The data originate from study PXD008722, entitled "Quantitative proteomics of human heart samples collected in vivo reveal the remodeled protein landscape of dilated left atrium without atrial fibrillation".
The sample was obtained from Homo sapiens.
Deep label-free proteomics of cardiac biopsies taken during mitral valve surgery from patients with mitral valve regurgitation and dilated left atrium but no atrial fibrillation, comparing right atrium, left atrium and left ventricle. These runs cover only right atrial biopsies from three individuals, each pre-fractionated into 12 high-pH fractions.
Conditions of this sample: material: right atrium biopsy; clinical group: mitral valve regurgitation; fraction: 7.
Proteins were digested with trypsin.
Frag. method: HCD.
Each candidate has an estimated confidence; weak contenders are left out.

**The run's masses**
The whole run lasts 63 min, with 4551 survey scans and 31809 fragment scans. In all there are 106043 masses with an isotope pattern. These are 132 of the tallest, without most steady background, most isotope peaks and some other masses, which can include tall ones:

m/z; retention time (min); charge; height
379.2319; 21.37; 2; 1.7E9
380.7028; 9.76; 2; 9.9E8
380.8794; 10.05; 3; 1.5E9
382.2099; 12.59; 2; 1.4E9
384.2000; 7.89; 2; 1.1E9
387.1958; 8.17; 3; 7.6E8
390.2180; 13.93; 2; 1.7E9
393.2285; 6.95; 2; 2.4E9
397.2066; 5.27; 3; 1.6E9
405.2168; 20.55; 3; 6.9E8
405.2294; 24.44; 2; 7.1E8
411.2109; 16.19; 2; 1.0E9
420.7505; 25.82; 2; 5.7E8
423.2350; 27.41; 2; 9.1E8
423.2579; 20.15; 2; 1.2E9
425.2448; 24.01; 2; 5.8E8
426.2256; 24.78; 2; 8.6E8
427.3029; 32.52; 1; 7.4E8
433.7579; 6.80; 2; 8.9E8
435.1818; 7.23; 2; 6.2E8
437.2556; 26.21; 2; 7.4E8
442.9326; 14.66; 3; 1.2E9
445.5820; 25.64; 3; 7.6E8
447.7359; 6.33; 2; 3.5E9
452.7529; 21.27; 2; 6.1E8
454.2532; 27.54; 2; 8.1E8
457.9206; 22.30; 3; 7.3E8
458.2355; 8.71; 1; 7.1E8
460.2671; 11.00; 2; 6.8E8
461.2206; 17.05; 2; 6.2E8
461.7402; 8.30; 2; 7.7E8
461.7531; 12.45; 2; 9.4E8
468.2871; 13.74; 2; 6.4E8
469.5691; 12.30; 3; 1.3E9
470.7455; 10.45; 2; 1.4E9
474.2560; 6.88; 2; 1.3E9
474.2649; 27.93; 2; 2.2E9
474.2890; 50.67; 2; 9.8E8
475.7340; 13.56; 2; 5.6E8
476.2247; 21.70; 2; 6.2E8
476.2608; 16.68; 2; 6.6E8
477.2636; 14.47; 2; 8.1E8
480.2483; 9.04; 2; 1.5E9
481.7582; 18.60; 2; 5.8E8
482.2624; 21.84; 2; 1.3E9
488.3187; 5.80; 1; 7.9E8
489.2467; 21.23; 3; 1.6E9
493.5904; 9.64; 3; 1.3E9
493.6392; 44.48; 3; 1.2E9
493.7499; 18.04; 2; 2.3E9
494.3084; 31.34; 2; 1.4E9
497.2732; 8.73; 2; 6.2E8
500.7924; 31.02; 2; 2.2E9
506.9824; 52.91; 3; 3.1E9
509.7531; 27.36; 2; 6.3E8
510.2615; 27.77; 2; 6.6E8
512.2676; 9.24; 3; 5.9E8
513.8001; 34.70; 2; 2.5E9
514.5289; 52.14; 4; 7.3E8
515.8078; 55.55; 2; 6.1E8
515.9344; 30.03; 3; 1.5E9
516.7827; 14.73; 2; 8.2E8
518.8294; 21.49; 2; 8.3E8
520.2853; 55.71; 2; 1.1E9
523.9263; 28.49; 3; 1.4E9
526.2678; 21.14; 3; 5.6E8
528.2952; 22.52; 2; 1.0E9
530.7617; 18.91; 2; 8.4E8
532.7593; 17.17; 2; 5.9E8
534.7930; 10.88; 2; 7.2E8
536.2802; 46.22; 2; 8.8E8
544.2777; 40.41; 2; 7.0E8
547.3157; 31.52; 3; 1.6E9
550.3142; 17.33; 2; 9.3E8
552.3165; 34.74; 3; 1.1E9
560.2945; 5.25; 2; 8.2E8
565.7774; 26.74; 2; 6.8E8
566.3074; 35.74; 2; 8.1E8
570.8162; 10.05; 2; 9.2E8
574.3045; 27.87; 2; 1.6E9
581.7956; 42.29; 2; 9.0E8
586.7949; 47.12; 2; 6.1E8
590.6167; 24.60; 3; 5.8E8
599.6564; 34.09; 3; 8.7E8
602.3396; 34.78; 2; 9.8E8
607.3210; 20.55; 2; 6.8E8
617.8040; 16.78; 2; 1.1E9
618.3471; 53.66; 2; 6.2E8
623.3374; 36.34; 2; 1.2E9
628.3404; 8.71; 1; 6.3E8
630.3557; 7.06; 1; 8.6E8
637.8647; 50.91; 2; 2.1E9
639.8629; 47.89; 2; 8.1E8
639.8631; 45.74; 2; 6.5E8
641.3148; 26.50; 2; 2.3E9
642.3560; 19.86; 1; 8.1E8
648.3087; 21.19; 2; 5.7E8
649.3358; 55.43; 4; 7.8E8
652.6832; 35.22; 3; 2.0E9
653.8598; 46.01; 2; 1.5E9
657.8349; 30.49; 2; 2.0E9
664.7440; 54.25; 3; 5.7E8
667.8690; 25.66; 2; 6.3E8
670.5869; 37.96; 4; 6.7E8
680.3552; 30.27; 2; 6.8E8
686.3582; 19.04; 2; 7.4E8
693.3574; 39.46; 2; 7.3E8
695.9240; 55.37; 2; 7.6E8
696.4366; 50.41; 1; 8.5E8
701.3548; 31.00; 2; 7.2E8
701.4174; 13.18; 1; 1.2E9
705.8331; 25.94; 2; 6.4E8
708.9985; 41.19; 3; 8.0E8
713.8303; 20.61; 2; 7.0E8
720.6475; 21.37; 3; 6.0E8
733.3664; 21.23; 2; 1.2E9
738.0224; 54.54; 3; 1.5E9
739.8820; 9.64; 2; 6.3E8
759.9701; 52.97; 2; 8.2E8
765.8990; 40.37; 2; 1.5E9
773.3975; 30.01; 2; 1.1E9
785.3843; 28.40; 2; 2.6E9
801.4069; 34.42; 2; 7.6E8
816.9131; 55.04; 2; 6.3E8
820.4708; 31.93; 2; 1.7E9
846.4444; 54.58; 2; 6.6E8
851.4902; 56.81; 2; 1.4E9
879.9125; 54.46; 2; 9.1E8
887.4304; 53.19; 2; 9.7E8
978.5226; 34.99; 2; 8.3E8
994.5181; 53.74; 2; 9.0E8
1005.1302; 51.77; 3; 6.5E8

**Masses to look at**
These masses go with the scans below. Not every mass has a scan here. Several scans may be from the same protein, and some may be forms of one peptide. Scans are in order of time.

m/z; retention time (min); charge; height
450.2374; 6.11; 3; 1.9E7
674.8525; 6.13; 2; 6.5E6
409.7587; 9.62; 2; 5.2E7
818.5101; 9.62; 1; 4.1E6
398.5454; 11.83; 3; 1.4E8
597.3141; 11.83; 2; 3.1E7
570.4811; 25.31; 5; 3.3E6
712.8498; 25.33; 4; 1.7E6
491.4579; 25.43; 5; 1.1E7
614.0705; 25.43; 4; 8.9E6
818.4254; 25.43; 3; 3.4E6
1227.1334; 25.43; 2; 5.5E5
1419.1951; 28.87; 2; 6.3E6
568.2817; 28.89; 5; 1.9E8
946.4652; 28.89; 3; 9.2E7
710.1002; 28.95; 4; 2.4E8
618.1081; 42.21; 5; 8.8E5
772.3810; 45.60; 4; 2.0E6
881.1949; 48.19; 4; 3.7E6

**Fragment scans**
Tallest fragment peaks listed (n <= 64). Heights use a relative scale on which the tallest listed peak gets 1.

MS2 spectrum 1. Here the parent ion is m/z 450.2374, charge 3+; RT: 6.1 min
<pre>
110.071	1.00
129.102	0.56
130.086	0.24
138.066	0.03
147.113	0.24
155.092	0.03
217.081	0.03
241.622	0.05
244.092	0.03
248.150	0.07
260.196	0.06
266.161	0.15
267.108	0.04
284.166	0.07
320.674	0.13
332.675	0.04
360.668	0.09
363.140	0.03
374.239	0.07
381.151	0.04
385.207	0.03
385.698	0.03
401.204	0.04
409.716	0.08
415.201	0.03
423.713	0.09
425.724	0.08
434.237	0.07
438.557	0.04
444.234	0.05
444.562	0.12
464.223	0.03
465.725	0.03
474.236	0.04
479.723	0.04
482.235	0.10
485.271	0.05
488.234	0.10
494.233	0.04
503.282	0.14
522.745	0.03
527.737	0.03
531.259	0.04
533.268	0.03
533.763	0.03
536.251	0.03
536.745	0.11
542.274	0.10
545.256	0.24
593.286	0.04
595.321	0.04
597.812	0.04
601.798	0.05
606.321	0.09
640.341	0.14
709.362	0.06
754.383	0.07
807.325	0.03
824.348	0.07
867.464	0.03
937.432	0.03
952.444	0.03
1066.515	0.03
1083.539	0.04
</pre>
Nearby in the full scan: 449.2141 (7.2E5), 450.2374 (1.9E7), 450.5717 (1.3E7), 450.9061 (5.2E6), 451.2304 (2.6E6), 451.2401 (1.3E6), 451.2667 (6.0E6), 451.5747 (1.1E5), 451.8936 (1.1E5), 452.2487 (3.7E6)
Top hit: HKTDLNHENLK (firm)
Protein: Creatine kinase M-type (CKM, P06732)
Fragment ions: 110.07 imm. H, 129.10 y1-H2O, 130.09 y1-NH3, 147.11 y1, 217.08 internal TD, 241.62 b4(2+), 244.09 internal EN, 248.15 b2-H2O, 260.20 y2, 266.16 b2, 267.11 internal HE, 320.67 y5(2+), 363.14 internal NHE-H2O, 374.24 y3, 381.15 internal NHE, 415.20 b7-NH3(2+), 423.71 b7(2+), 425.72 y7-NH3(2+), 434.24 y7(2+), 444.23 precursor-H2O(3+), 444.56 precursor-NH3(3+), 464.22 b4-H2O, 479.72 b8-NH3(2+), 482.24 b4, 485.27 y4-H2O, 488.23 b8(2+), 494.23 internal LNHE, 503.28 y4, 533.27 y9-H2O(2+), 533.76 y9-NH3(2+), 536.25 b9-H2O(2+), 536.75 b9-NH3(2+), 542.27 y9(2+), 545.26 b9(2+), 593.29 b10-NH3(2+), 595.32 b5, 597.81 y10-NH3(2+), 601.80 b10(2+), 606.32 y10(2+), 640.34 y5, 709.36 b6, 754.38 y6, 867.46 y7, 1066.52 y9-NH3, 1083.54 y9

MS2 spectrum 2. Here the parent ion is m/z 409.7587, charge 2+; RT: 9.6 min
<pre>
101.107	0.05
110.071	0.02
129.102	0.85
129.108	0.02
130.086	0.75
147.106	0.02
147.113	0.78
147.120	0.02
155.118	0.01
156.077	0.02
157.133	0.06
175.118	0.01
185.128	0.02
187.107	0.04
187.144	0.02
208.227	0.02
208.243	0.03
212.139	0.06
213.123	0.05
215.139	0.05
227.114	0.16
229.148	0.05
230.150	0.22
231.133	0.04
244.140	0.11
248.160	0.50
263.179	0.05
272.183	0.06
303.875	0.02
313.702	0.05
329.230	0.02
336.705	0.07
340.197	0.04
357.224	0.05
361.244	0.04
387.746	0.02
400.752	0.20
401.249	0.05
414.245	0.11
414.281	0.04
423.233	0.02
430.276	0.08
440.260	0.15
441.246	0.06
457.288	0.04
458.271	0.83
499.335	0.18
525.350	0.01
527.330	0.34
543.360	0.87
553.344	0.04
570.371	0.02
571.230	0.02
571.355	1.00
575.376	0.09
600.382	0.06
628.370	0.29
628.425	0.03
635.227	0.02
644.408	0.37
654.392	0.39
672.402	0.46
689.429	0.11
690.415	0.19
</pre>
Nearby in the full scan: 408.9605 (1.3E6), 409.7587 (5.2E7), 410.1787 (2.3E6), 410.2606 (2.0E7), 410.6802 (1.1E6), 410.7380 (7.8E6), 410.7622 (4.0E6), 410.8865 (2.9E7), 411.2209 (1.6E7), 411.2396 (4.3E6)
Top hit: SRLTITK (firm)
Protein: Immunoglobulin heavy variable 2-5 (IGHV2-5, P01817)
Fragment ions: 101.11 imm. K, 129.10 y1-H2O, 130.09 y1-NH3, 147.11 y1, 187.14 internal LT-CO, 215.14 internal LT, 227.11 b2-NH3, 230.15 y2-H2O, 231.13 y2-NH3, 244.14 b2, 248.16 y2, 329.23 a3, 336.71 b6(2+), 340.20 b3-NH3, 357.22 b3, 361.24 y3, 400.75 precursor-H2O(2+), 401.25 precursor-NH3(2+), 430.28 a4, 440.26 b4-H2O, 441.25 b4-NH3, 458.27 b4, 543.36 a5, 553.34 b5-H2O, 571.36 b5, 575.38 y5, 644.41 a6, 654.39 b6-H2O, 672.40 b6

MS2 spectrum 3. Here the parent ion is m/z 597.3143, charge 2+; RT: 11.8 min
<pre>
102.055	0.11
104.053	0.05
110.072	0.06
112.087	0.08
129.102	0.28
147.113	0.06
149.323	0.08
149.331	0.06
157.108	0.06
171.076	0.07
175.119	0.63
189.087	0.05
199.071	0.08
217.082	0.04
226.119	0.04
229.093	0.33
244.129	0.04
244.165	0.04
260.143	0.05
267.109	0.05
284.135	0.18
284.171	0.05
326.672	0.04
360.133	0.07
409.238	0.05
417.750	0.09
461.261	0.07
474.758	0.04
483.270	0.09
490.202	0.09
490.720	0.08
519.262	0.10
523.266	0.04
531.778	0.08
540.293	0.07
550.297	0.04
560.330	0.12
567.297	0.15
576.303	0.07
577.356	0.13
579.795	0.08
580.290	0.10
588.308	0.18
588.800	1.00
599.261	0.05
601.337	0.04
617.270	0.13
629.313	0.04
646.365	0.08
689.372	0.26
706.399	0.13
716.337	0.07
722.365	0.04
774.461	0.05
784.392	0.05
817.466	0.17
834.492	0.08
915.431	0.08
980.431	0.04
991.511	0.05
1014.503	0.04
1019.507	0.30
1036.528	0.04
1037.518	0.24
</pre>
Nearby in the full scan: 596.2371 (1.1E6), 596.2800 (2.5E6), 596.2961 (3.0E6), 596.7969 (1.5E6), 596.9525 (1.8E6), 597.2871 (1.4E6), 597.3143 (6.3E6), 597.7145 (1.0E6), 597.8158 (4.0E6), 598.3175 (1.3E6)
Top hit: GGNMKEVFRR (firm)
Protein: Creatine kinase M-type (CKM, P06732)
Fragment ions: 102.06 imm. E, 104.05 imm. M, 112.09 imm. R-NH3, 157.11 y1-H2O, 175.12 y1, 229.09 b3, 260.14 internal MK, 360.13 b4, 409.24 y6-NH3(2+), 417.75 y6(2+), 461.26 y3-NH3, 474.76 y7-NH3(2+), 483.27 y7(2+), 531.78 y8-NH3(2+), 540.29 y8(2+), 560.33 y4-NH3, 577.36 y4, 588.31 precursor-H2O(2+), 588.80 precursor-NH3(2+), 599.26 b6-H2O, 617.27 b6, 689.37 y5-NH3, 706.40 y5, 716.34 b7, 817.47 y6-NH3, 834.49 y6, 991.51 a9, 1019.51 b9

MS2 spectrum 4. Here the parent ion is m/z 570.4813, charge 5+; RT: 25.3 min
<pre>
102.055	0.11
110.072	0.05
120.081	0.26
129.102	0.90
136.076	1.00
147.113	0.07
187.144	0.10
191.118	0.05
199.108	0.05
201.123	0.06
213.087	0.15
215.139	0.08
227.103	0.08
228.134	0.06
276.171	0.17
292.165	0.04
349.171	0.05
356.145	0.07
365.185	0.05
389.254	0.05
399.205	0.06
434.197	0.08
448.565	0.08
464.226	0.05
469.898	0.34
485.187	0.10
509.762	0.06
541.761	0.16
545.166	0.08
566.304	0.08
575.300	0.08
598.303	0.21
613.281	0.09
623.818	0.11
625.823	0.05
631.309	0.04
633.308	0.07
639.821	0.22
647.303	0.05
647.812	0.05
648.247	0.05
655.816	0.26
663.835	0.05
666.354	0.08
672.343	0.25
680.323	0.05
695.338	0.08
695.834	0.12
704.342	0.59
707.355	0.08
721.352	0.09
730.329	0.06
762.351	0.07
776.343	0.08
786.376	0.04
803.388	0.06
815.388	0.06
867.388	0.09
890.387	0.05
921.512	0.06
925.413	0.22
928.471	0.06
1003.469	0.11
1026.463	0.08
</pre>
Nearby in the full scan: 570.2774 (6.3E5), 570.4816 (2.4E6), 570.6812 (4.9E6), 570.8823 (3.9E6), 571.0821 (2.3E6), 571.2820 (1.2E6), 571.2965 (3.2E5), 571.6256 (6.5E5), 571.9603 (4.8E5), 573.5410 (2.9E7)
Top hit: FKLNYKPEEEYPDLSKHNNHM(+15.99)AK (firm)
Protein: Creatine kinase M-type (CKM, P06732)
Fragment ions: 102.06 imm. E, 110.07 imm. H, 120.08 imm. F, 129.10 y1-H2O, 136.08 imm. Y, 147.11 y1, 199.11 internal PE-CO, 201.12 y2-NH3, 213.09 internal PD, 227.10 internal PE, 228.13 internal LN, 276.17 b2, 292.17 internal YK, 356.15 internal PEE, 365.19 y3, 389.25 b3, 399.21 y10(3+), 434.20 y7(2+), 469.90 y12(3+), 485.19 internal PEEE, 509.76 y9-CH4SO(2+), 541.76 y9(2+), 566.30 y10-CH4SO(2+), 575.30 b9(2+), 598.30 y10(2+), 623.82 y11-CH4SO(2+), 631.31 b10-NH3(2+), 639.82 b10(2+), 647.30 y11-NH3(2+), 648.25 internal PEEEY, 655.82 y11(2+), 666.35 b5, 672.34 y12-CH4SO(2+), 695.34 y12-H2O(2+), 695.83 y12-NH3(2+), 704.34 y12(2+), 721.35 b11(2+), 730.33 y6, 803.39 y7-CH4SO, 867.39 y7
Likely co-fragmented peptide: LTYEIEDEK/2 at m/z 570.28, with 215.14 b2, 633.31 y5, 762.35 y6, 925.41 y7, 1026.46 y8

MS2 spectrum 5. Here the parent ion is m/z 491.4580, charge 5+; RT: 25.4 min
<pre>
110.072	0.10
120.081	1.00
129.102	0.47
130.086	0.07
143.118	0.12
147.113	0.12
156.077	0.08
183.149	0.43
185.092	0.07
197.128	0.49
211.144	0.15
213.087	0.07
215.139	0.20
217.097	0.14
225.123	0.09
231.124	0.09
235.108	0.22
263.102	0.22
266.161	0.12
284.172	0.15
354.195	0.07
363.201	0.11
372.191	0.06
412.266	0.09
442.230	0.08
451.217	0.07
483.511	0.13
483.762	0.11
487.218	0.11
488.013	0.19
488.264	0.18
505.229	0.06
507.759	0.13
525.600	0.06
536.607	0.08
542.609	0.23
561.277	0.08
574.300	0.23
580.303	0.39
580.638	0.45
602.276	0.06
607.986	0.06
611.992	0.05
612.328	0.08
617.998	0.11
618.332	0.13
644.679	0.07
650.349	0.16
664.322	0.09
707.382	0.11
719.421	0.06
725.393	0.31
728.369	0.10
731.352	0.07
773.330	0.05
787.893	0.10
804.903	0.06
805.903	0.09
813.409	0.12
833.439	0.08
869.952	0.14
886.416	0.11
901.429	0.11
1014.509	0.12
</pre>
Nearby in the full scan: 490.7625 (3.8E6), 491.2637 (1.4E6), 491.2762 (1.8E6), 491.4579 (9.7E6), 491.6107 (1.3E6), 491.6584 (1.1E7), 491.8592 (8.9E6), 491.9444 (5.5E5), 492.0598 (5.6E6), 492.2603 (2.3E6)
Top hit: ELFDPIISDRHGGYKPTDKHK (good)
Protein: Creatine kinase M-type (CKM, P06732)
Fragment ions: 110.07 imm. H, 120.08 imm. F, 129.10 y1-H2O, 130.09 y1-NH3, 147.11 y1, 183.15 internal PI-CO, 185.09 internal DP-CO, 211.14 internal PI, 213.09 internal DP, 215.14 a2, 225.12 b2-H2O, 235.11 internal FD-CO, 263.10 internal FD, 266.16 y2-H2O, 284.17 y2, 354.20 y6-H2O(2+), 363.20 y6(2+), 372.19 b3-H2O, 412.27 y3, 442.23 internal KPTD, 487.22 b4-H2O, 505.23 b4, 542.61 y14(3+), 580.30 y15(3+), 580.64 y15(3+) M+1, 602.28 b5, 618.00 y16(3+), 618.33 y16(3+) M+1, 650.35 y17(3+), 707.38 y6-H2O, 725.39 y6, 804.90 y14-NH3(2+), 813.41 y14(2+), 869.95 y15(2+)

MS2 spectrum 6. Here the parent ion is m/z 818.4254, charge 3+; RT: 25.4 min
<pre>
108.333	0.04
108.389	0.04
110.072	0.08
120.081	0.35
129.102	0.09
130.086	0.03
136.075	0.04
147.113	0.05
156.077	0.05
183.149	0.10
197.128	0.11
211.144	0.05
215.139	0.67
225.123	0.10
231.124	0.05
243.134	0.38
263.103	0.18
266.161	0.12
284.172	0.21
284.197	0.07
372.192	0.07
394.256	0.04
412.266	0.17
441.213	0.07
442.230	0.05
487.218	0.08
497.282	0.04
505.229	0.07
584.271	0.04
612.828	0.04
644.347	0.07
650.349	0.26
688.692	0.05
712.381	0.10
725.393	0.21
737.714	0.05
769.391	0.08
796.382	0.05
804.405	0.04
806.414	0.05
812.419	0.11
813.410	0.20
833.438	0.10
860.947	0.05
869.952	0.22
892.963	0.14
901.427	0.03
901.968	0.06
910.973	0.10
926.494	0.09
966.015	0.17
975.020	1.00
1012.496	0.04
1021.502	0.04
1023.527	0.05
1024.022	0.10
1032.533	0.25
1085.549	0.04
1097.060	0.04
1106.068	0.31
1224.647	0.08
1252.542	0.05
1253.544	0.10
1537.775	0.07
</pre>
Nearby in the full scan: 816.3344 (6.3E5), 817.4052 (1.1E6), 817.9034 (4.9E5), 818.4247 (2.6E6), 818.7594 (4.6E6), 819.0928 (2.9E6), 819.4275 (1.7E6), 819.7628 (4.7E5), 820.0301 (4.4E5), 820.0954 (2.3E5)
Same neutral mass as scan 5, at another charge and at about the same time. Recurring here: scan 5's b4, y1, y2, y3, y6, y14(2+) and y15(2+).
Top hit: ELFDPIISDRHGGYKPTDKHK (firm)
Protein: Creatine kinase M-type (CKM, P06732)
Fragment ions: 110.07 imm. H, 120.08 imm. F, 129.10 y1-H2O, 130.09 y1-NH3, 136.08 imm. Y, 147.11 y1, 183.15 internal PI-CO, 211.14 internal PI, 215.14 a2, 225.12 b2-H2O, 243.13 b2, 263.10 internal FD, 266.16 y2-H2O, 284.17 y2, 372.19 b3-H2O, 394.26 y3-H2O, 412.27 y3, 442.23 internal KPTD, 487.22 b4-H2O, 505.23 b4, 584.27 b5-H2O, 688.69 y18(3+), 712.38 y12(2+), 725.39 y6, 737.71 y19(3+), 804.41 y14-H2O(2+), 812.42 precursor-H2O(3+), 813.41 y14(2+), 860.95 y15-H2O(2+), 869.95 y15(2+), 926.49 y16(2+), 966.02 y17-H2O(2+), 975.02 y17(2+), 1012.50 b9-H2O, 1021.50 b18(2+), 1023.53 y18-H2O(2+), 1024.02 y18-NH3(2+), 1032.53 y18(2+), 1085.55 b19(2+), 1097.06 y19-H2O(2+), 1106.07 y19(2+)

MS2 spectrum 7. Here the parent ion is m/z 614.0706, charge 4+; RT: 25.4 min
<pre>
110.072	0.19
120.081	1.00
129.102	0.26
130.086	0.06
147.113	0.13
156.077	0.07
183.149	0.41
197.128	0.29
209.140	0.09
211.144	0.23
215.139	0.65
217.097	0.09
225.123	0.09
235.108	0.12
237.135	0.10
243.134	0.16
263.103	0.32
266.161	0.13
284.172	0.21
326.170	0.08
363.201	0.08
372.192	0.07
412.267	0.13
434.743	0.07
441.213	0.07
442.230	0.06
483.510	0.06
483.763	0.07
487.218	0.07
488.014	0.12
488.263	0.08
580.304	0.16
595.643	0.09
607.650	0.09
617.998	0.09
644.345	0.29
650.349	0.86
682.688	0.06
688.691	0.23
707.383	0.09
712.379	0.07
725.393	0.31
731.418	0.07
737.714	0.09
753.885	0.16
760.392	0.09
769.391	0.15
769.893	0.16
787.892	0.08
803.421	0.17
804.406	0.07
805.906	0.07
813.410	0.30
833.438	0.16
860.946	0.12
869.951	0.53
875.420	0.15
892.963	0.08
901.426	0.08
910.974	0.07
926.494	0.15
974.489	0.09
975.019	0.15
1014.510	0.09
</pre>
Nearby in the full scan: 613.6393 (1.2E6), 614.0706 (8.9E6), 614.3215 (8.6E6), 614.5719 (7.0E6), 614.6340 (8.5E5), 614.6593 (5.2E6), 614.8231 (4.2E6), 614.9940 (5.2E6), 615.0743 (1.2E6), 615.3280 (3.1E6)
Same neutral mass as scan 5, in a different charge state and at about the same time. Recurring here: scan 5's y3, y6, y6(2+), y14(2+), y15(2+), y15(3+), y16(3+) and y17(3+).
Top hit: ELFDPIISDRHGGYKPTDKHK (firm)
Protein: Creatine kinase M-type (CKM, P06732)
Fragment ions: 110.07 imm. H, 120.08 imm. F, 129.10 y1-H2O, 130.09 y1-NH3, 147.11 y1, 183.15 internal PI-CO, 211.14 internal PI, 215.14 a2, 225.12 b2-H2O, 235.11 internal FD-CO, 243.13 b2, 263.10 internal FD, 266.16 y2-H2O, 284.17 y2, 326.17 internal DPI, 363.20 y6(2+), 372.19 b3-H2O, 412.27 y3, 442.23 internal KPTD, 487.22 b4-H2O, 580.30 y15(3+), 618.00 y16(3+), 650.35 y17(3+), 688.69 y18(3+), 707.38 y6-H2O, 712.38 y12(2+), 725.39 y6, 737.71 y19(3+), 769.89 y13(2+), 804.41 y14-H2O(2+), 813.41 y14(2+), 860.95 y15-H2O(2+), 869.95 y15(2+), 926.49 y16(2+), 975.02 y17(2+)

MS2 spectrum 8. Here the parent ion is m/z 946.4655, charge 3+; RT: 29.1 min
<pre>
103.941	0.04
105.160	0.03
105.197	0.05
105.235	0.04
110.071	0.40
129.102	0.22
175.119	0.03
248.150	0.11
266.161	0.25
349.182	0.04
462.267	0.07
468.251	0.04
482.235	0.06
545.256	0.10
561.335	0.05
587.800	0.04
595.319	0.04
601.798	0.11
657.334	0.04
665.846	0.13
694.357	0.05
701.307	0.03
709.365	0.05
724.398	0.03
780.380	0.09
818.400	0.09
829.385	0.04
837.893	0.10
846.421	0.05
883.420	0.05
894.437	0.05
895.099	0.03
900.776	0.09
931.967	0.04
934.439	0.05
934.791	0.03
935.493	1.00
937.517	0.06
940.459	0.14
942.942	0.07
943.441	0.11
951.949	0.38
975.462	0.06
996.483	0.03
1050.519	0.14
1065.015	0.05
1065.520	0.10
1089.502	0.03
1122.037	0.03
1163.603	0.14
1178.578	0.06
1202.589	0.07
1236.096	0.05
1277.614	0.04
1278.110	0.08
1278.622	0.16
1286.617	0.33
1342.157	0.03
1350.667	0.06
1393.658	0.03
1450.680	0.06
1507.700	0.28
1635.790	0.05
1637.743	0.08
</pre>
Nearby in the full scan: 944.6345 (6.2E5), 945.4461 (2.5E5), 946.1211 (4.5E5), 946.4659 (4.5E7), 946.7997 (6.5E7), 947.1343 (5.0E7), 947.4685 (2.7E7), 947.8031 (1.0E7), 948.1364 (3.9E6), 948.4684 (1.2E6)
Against scan 1, the neutral mass is about 1488.68 Da heavier. Shared peaks include scan 1's b2, b4, b5, b6, b9(2+) and b10(2+). Moved by the same mass, divided by the ion's charge: scan 1's y1 to 1635.79 (y15 here), y5(2+) to 1065.02 (y19(2+) here), y7(2+) to 1178.58 (y21(2+) here), y9(2+) to 1286.62 (y23(2+) here), y10(2+) to 1350.67 (y24(2+) here).
Top hit: HKTDLNHENLKGGDDLDPNYVLSSR (firm)
Protein: Creatine kinase M-type (CKM, P06732)
Fragment ions: 110.07 imm. H, 175.12 y1, 248.15 b2-H2O, 266.16 b2, 349.18 y3, 462.27 y4, 468.25 y8(2+), 482.24 b4, 545.26 b9(2+), 561.34 y5, 595.32 b5, 601.80 b10(2+), 657.33 b11-NH3(2+), 665.85 b11(2+), 694.36 b12(2+), 709.37 b6, 724.40 y6, 780.38 b14(2+), 818.40 y15(2+), 837.89 b15(2+), 846.42 b7, 894.44 b16(2+), 900.78 y24(3+), 931.97 y17(2+), 935.49 y8, 940.46 precursor-H2O(3+), 942.94 b17-H2O(2+), 943.44 b17-NH3(2+), 951.95 b17(2+), 975.46 b8, 996.48 y18(2+), 1050.52 y9, 1065.02 y19(2+), 1065.52 y19(2+) M+1, 1089.50 b9, 1122.04 y20(2+), 1163.60 y10, 1178.58 y21(2+), 1202.59 b10, 1236.10 y22(2+), 1277.61 y23-H2O(2+), 1278.11 y23-NH3(2+), 1278.62 y11, 1286.62 y23(2+), 1342.16 y24-NH3(2+), 1350.67 y24(2+), 1393.66 y12, 1450.68 y13, 1507.70 y14, 1635.79 y15

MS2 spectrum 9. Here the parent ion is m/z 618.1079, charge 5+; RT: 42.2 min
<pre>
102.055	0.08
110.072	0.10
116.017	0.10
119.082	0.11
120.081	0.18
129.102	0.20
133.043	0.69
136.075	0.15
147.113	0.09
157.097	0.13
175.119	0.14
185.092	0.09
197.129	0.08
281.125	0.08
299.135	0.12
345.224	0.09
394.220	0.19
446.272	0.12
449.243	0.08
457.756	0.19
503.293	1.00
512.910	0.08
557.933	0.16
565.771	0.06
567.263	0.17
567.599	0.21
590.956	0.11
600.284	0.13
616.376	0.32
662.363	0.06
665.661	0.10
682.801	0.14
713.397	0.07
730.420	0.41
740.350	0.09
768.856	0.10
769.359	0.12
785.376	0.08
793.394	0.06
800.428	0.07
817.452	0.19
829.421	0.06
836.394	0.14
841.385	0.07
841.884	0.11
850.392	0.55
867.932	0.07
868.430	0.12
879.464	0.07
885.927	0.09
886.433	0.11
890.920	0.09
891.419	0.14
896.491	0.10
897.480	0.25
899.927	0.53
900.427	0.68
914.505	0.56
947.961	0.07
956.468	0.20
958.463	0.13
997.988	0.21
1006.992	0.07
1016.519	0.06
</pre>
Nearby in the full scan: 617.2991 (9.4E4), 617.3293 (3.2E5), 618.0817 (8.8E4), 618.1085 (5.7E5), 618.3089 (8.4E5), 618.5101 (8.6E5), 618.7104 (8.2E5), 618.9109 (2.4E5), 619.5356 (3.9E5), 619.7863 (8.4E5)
Top hit: KAGHPFM(+15.99)W(+15.99)NQHLGYVLTC(+57.02)PSNLGTGLR (tentative)
Protein: Creatine kinase M-type (CKM, P06732), if the peptide is right
Fragment ions: 110.07 imm. H, 120.08 b3-H2O(2+), 133.04 imm. C(cam), 136.08 imm. Y, 157.10 internal PS-CO, 175.12 y1, 185.09 internal PS, 281.13 internal PSN-H2O, 299.14 internal PSN, 345.22 y3, 394.22 b4, 446.27 y4, 449.24 y9-NH3(2+), 457.76 y9(2+), 503.29 y5, 512.91 b13(3+), 567.26 b14(3+), 567.60 b14(3+) M+1, 600.28 b15(3+), 616.38 y6, 713.40 y7-NH3, 730.42 y7, 740.35 b12(2+), 768.86 b13(2+), 769.36 b13(2+) M+1, 785.38 b7, 800.43 y8-NH3, 817.45 y8, 841.39 b14-H2O(2+), 841.88 b14-NH3(2+), 850.39 b14(2+), 890.92 b15-H2O(2+), 891.42 b15-NH3(2+), 896.49 y9-H2O, 897.48 y9-NH3, 899.93 b15(2+), 900.43 b15(2+) M+1, 914.51 y9, 947.96 b16-NH3(2+), 956.47 b16(2+), 997.99 b17-H2O(2+), 1006.99 b17(2+)

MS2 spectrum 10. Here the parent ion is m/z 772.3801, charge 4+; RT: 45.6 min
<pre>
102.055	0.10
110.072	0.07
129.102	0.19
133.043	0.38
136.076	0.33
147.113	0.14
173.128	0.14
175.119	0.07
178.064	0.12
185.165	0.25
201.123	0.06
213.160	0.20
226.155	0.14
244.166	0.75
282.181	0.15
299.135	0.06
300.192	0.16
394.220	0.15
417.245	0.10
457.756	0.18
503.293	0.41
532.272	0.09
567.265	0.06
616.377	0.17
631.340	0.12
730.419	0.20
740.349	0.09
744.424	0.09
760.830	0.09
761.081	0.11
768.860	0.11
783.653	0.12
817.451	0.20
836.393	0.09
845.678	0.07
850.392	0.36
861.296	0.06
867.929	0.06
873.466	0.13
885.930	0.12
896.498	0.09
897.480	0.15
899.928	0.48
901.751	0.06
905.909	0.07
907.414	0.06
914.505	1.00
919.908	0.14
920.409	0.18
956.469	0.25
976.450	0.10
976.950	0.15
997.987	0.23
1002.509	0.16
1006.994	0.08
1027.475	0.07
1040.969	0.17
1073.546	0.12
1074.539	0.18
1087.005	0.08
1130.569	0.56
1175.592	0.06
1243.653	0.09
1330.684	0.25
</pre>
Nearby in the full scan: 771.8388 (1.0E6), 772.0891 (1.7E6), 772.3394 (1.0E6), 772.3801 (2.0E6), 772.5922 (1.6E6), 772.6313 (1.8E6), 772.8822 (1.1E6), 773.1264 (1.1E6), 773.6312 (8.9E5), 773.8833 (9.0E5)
Top hit: KAGHPFMW(+31.99)NQHLGYVLTC(+57.02)PSNLGTGLR (fair); or KAGHPFM(+31.99)WNQHLGYVLTC(+57.02)PSNLGTGLR (speculative)
The peaks do not settle the modification site.
Protein: Creatine kinase M-type (CKM, P06732)
Fragment ions for the leading candidate: 110.07 imm. H, 133.04 imm. C(cam), 136.08 imm. Y, 175.12 y1, 185.17 internal VL-CO, 213.16 internal VL, 299.14 internal PSN, 394.22 b4, 457.76 y9(2+), 503.29 y5, 567.27 b14(3+), 616.38 y6, 730.42 y7, 740.35 b12(2+), 768.86 b13(2+), 817.45 y8, 850.39 b14(2+), 896.50 y9-H2O, 897.48 y9-NH3, 899.93 b15(2+), 914.51 y9, 956.47 b16(2+), 997.99 b17-H2O(2+), 1006.99 b17(2+), 1074.54 y10, 1087.01 b18(2+), 1175.59 y11

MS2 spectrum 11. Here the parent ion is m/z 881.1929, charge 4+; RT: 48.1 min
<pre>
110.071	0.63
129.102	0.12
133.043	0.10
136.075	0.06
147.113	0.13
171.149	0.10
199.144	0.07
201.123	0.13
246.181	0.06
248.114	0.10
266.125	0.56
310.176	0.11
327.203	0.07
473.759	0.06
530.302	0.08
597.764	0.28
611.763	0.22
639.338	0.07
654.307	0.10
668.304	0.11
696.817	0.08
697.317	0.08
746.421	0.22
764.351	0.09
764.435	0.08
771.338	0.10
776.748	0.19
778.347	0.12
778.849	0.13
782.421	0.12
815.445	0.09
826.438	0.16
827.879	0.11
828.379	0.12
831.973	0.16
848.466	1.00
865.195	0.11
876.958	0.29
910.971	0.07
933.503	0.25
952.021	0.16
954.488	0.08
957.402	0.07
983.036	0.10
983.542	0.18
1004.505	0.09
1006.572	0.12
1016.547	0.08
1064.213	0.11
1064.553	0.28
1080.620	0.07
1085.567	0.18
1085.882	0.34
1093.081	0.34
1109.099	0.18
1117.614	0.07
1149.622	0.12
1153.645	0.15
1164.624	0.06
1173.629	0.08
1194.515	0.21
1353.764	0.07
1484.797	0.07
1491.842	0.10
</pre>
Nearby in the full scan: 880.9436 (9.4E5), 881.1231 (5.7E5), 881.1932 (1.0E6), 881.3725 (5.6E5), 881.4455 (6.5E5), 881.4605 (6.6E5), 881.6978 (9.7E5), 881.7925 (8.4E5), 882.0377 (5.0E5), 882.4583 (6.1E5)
Top hit: AGHPFM(+15.99)WNQHLGYVLTC(+57.02)PSNLGTGLRGGVHVK at M+2 (tentative); or AGHPFMW(+15.99)NQHLGYVLTC(+57.02)PSNLGTGLRGGVHVK at M+2 (speculative)
The peaks do not settle the modification site.
Protein: Creatine kinase M-type (CKM, P06732)
Fragment ions for the leading candidate: 110.07 imm. H, 129.10 y1-H2O, 133.04 imm. C(cam), 136.08 imm. Y, 147.11 y1, 246.18 y2, 248.11 b3-H2O, 266.13 b3, 611.76 b10(2+), 668.30 b11(2+), 696.82 b12(2+), 697.32 b12(2+) M+1, 746.42 y15(2+), 778.35 b13(2+), 778.85 b13(2+) M+1, 826.44 y16(2+), 827.88 b14(2+), 828.38 b14(2+) M+1, 876.96 y17(2+), 933.50 y18(2+), 957.40 b8, 983.04 y19(2+), 983.54 y19(2+) M+1, 1006.57 y10-NH3, 1080.62 y11, 1093.08 y21(2+), 1149.62 y22(2+), 1491.84 y15

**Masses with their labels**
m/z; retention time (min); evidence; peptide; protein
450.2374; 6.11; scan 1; HKTDLNHENLK; CKM
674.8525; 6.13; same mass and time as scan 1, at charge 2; HKTDLNHENLK; CKM
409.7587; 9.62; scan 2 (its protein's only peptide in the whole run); SRLTITK; IGHV2-5 (rests on one peptide)
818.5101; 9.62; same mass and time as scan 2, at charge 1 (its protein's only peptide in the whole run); SRLTITK; IGHV2-5 (rests on one peptide)
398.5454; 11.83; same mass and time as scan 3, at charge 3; GGNMKEVFRR; CKM
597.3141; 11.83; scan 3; GGNMKEVFRR; CKM
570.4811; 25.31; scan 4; FKLNYKPEEEYPDLSKHNNHM(+15.99)AK; CKM
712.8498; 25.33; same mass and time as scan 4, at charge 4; FKLNYKPEEEYPDLSKHNNHM(+15.99)AK; CKM
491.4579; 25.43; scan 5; ELFDPIISDRHGGYKPTDKHK; CKM
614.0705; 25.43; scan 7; ELFDPIISDRHGGYKPTDKHK; CKM
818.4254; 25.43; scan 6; ELFDPIISDRHGGYKPTDKHK; CKM
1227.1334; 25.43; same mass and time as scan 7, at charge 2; ELFDPIISDRHGGYKPTDKHK; CKM
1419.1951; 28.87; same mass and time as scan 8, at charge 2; HKTDLNHENLKGGDDLDPNYVLSSR; CKM
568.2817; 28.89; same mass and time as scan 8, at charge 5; HKTDLNHENLKGGDDLDPNYVLSSR; CKM
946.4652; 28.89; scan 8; HKTDLNHENLKGGDDLDPNYVLSSR; CKM
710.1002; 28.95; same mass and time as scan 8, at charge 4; HKTDLNHENLKGGDDLDPNYVLSSR; CKM
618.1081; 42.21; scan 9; KAGHPFM(+15.99)W(+15.99)NQHLGYVLTC(+57.02)PSNLGTGLR (uncertain); CKM, if the peptide is right
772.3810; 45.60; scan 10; KAGHPFMW(+31.99)NQHLGYVLTC(+57.02)PSNLGTGLR (site uncertain); CKM
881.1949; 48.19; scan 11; AGHPFM(+15.99)WNQHLGYVLTC(+57.02)PSNLGTGLRGGVHVK at M+2 (site uncertain); CKM

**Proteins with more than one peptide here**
- Scans 1, 3, 4, 5, 6, 7, 8, 10 and 11: 7 peptides of Creatine kinase M-type (CKM, P06732). These scans cover residues 10-32, 87-130, 243-252 and 266-298 of its 381 residues. Scan 9 may belong here too.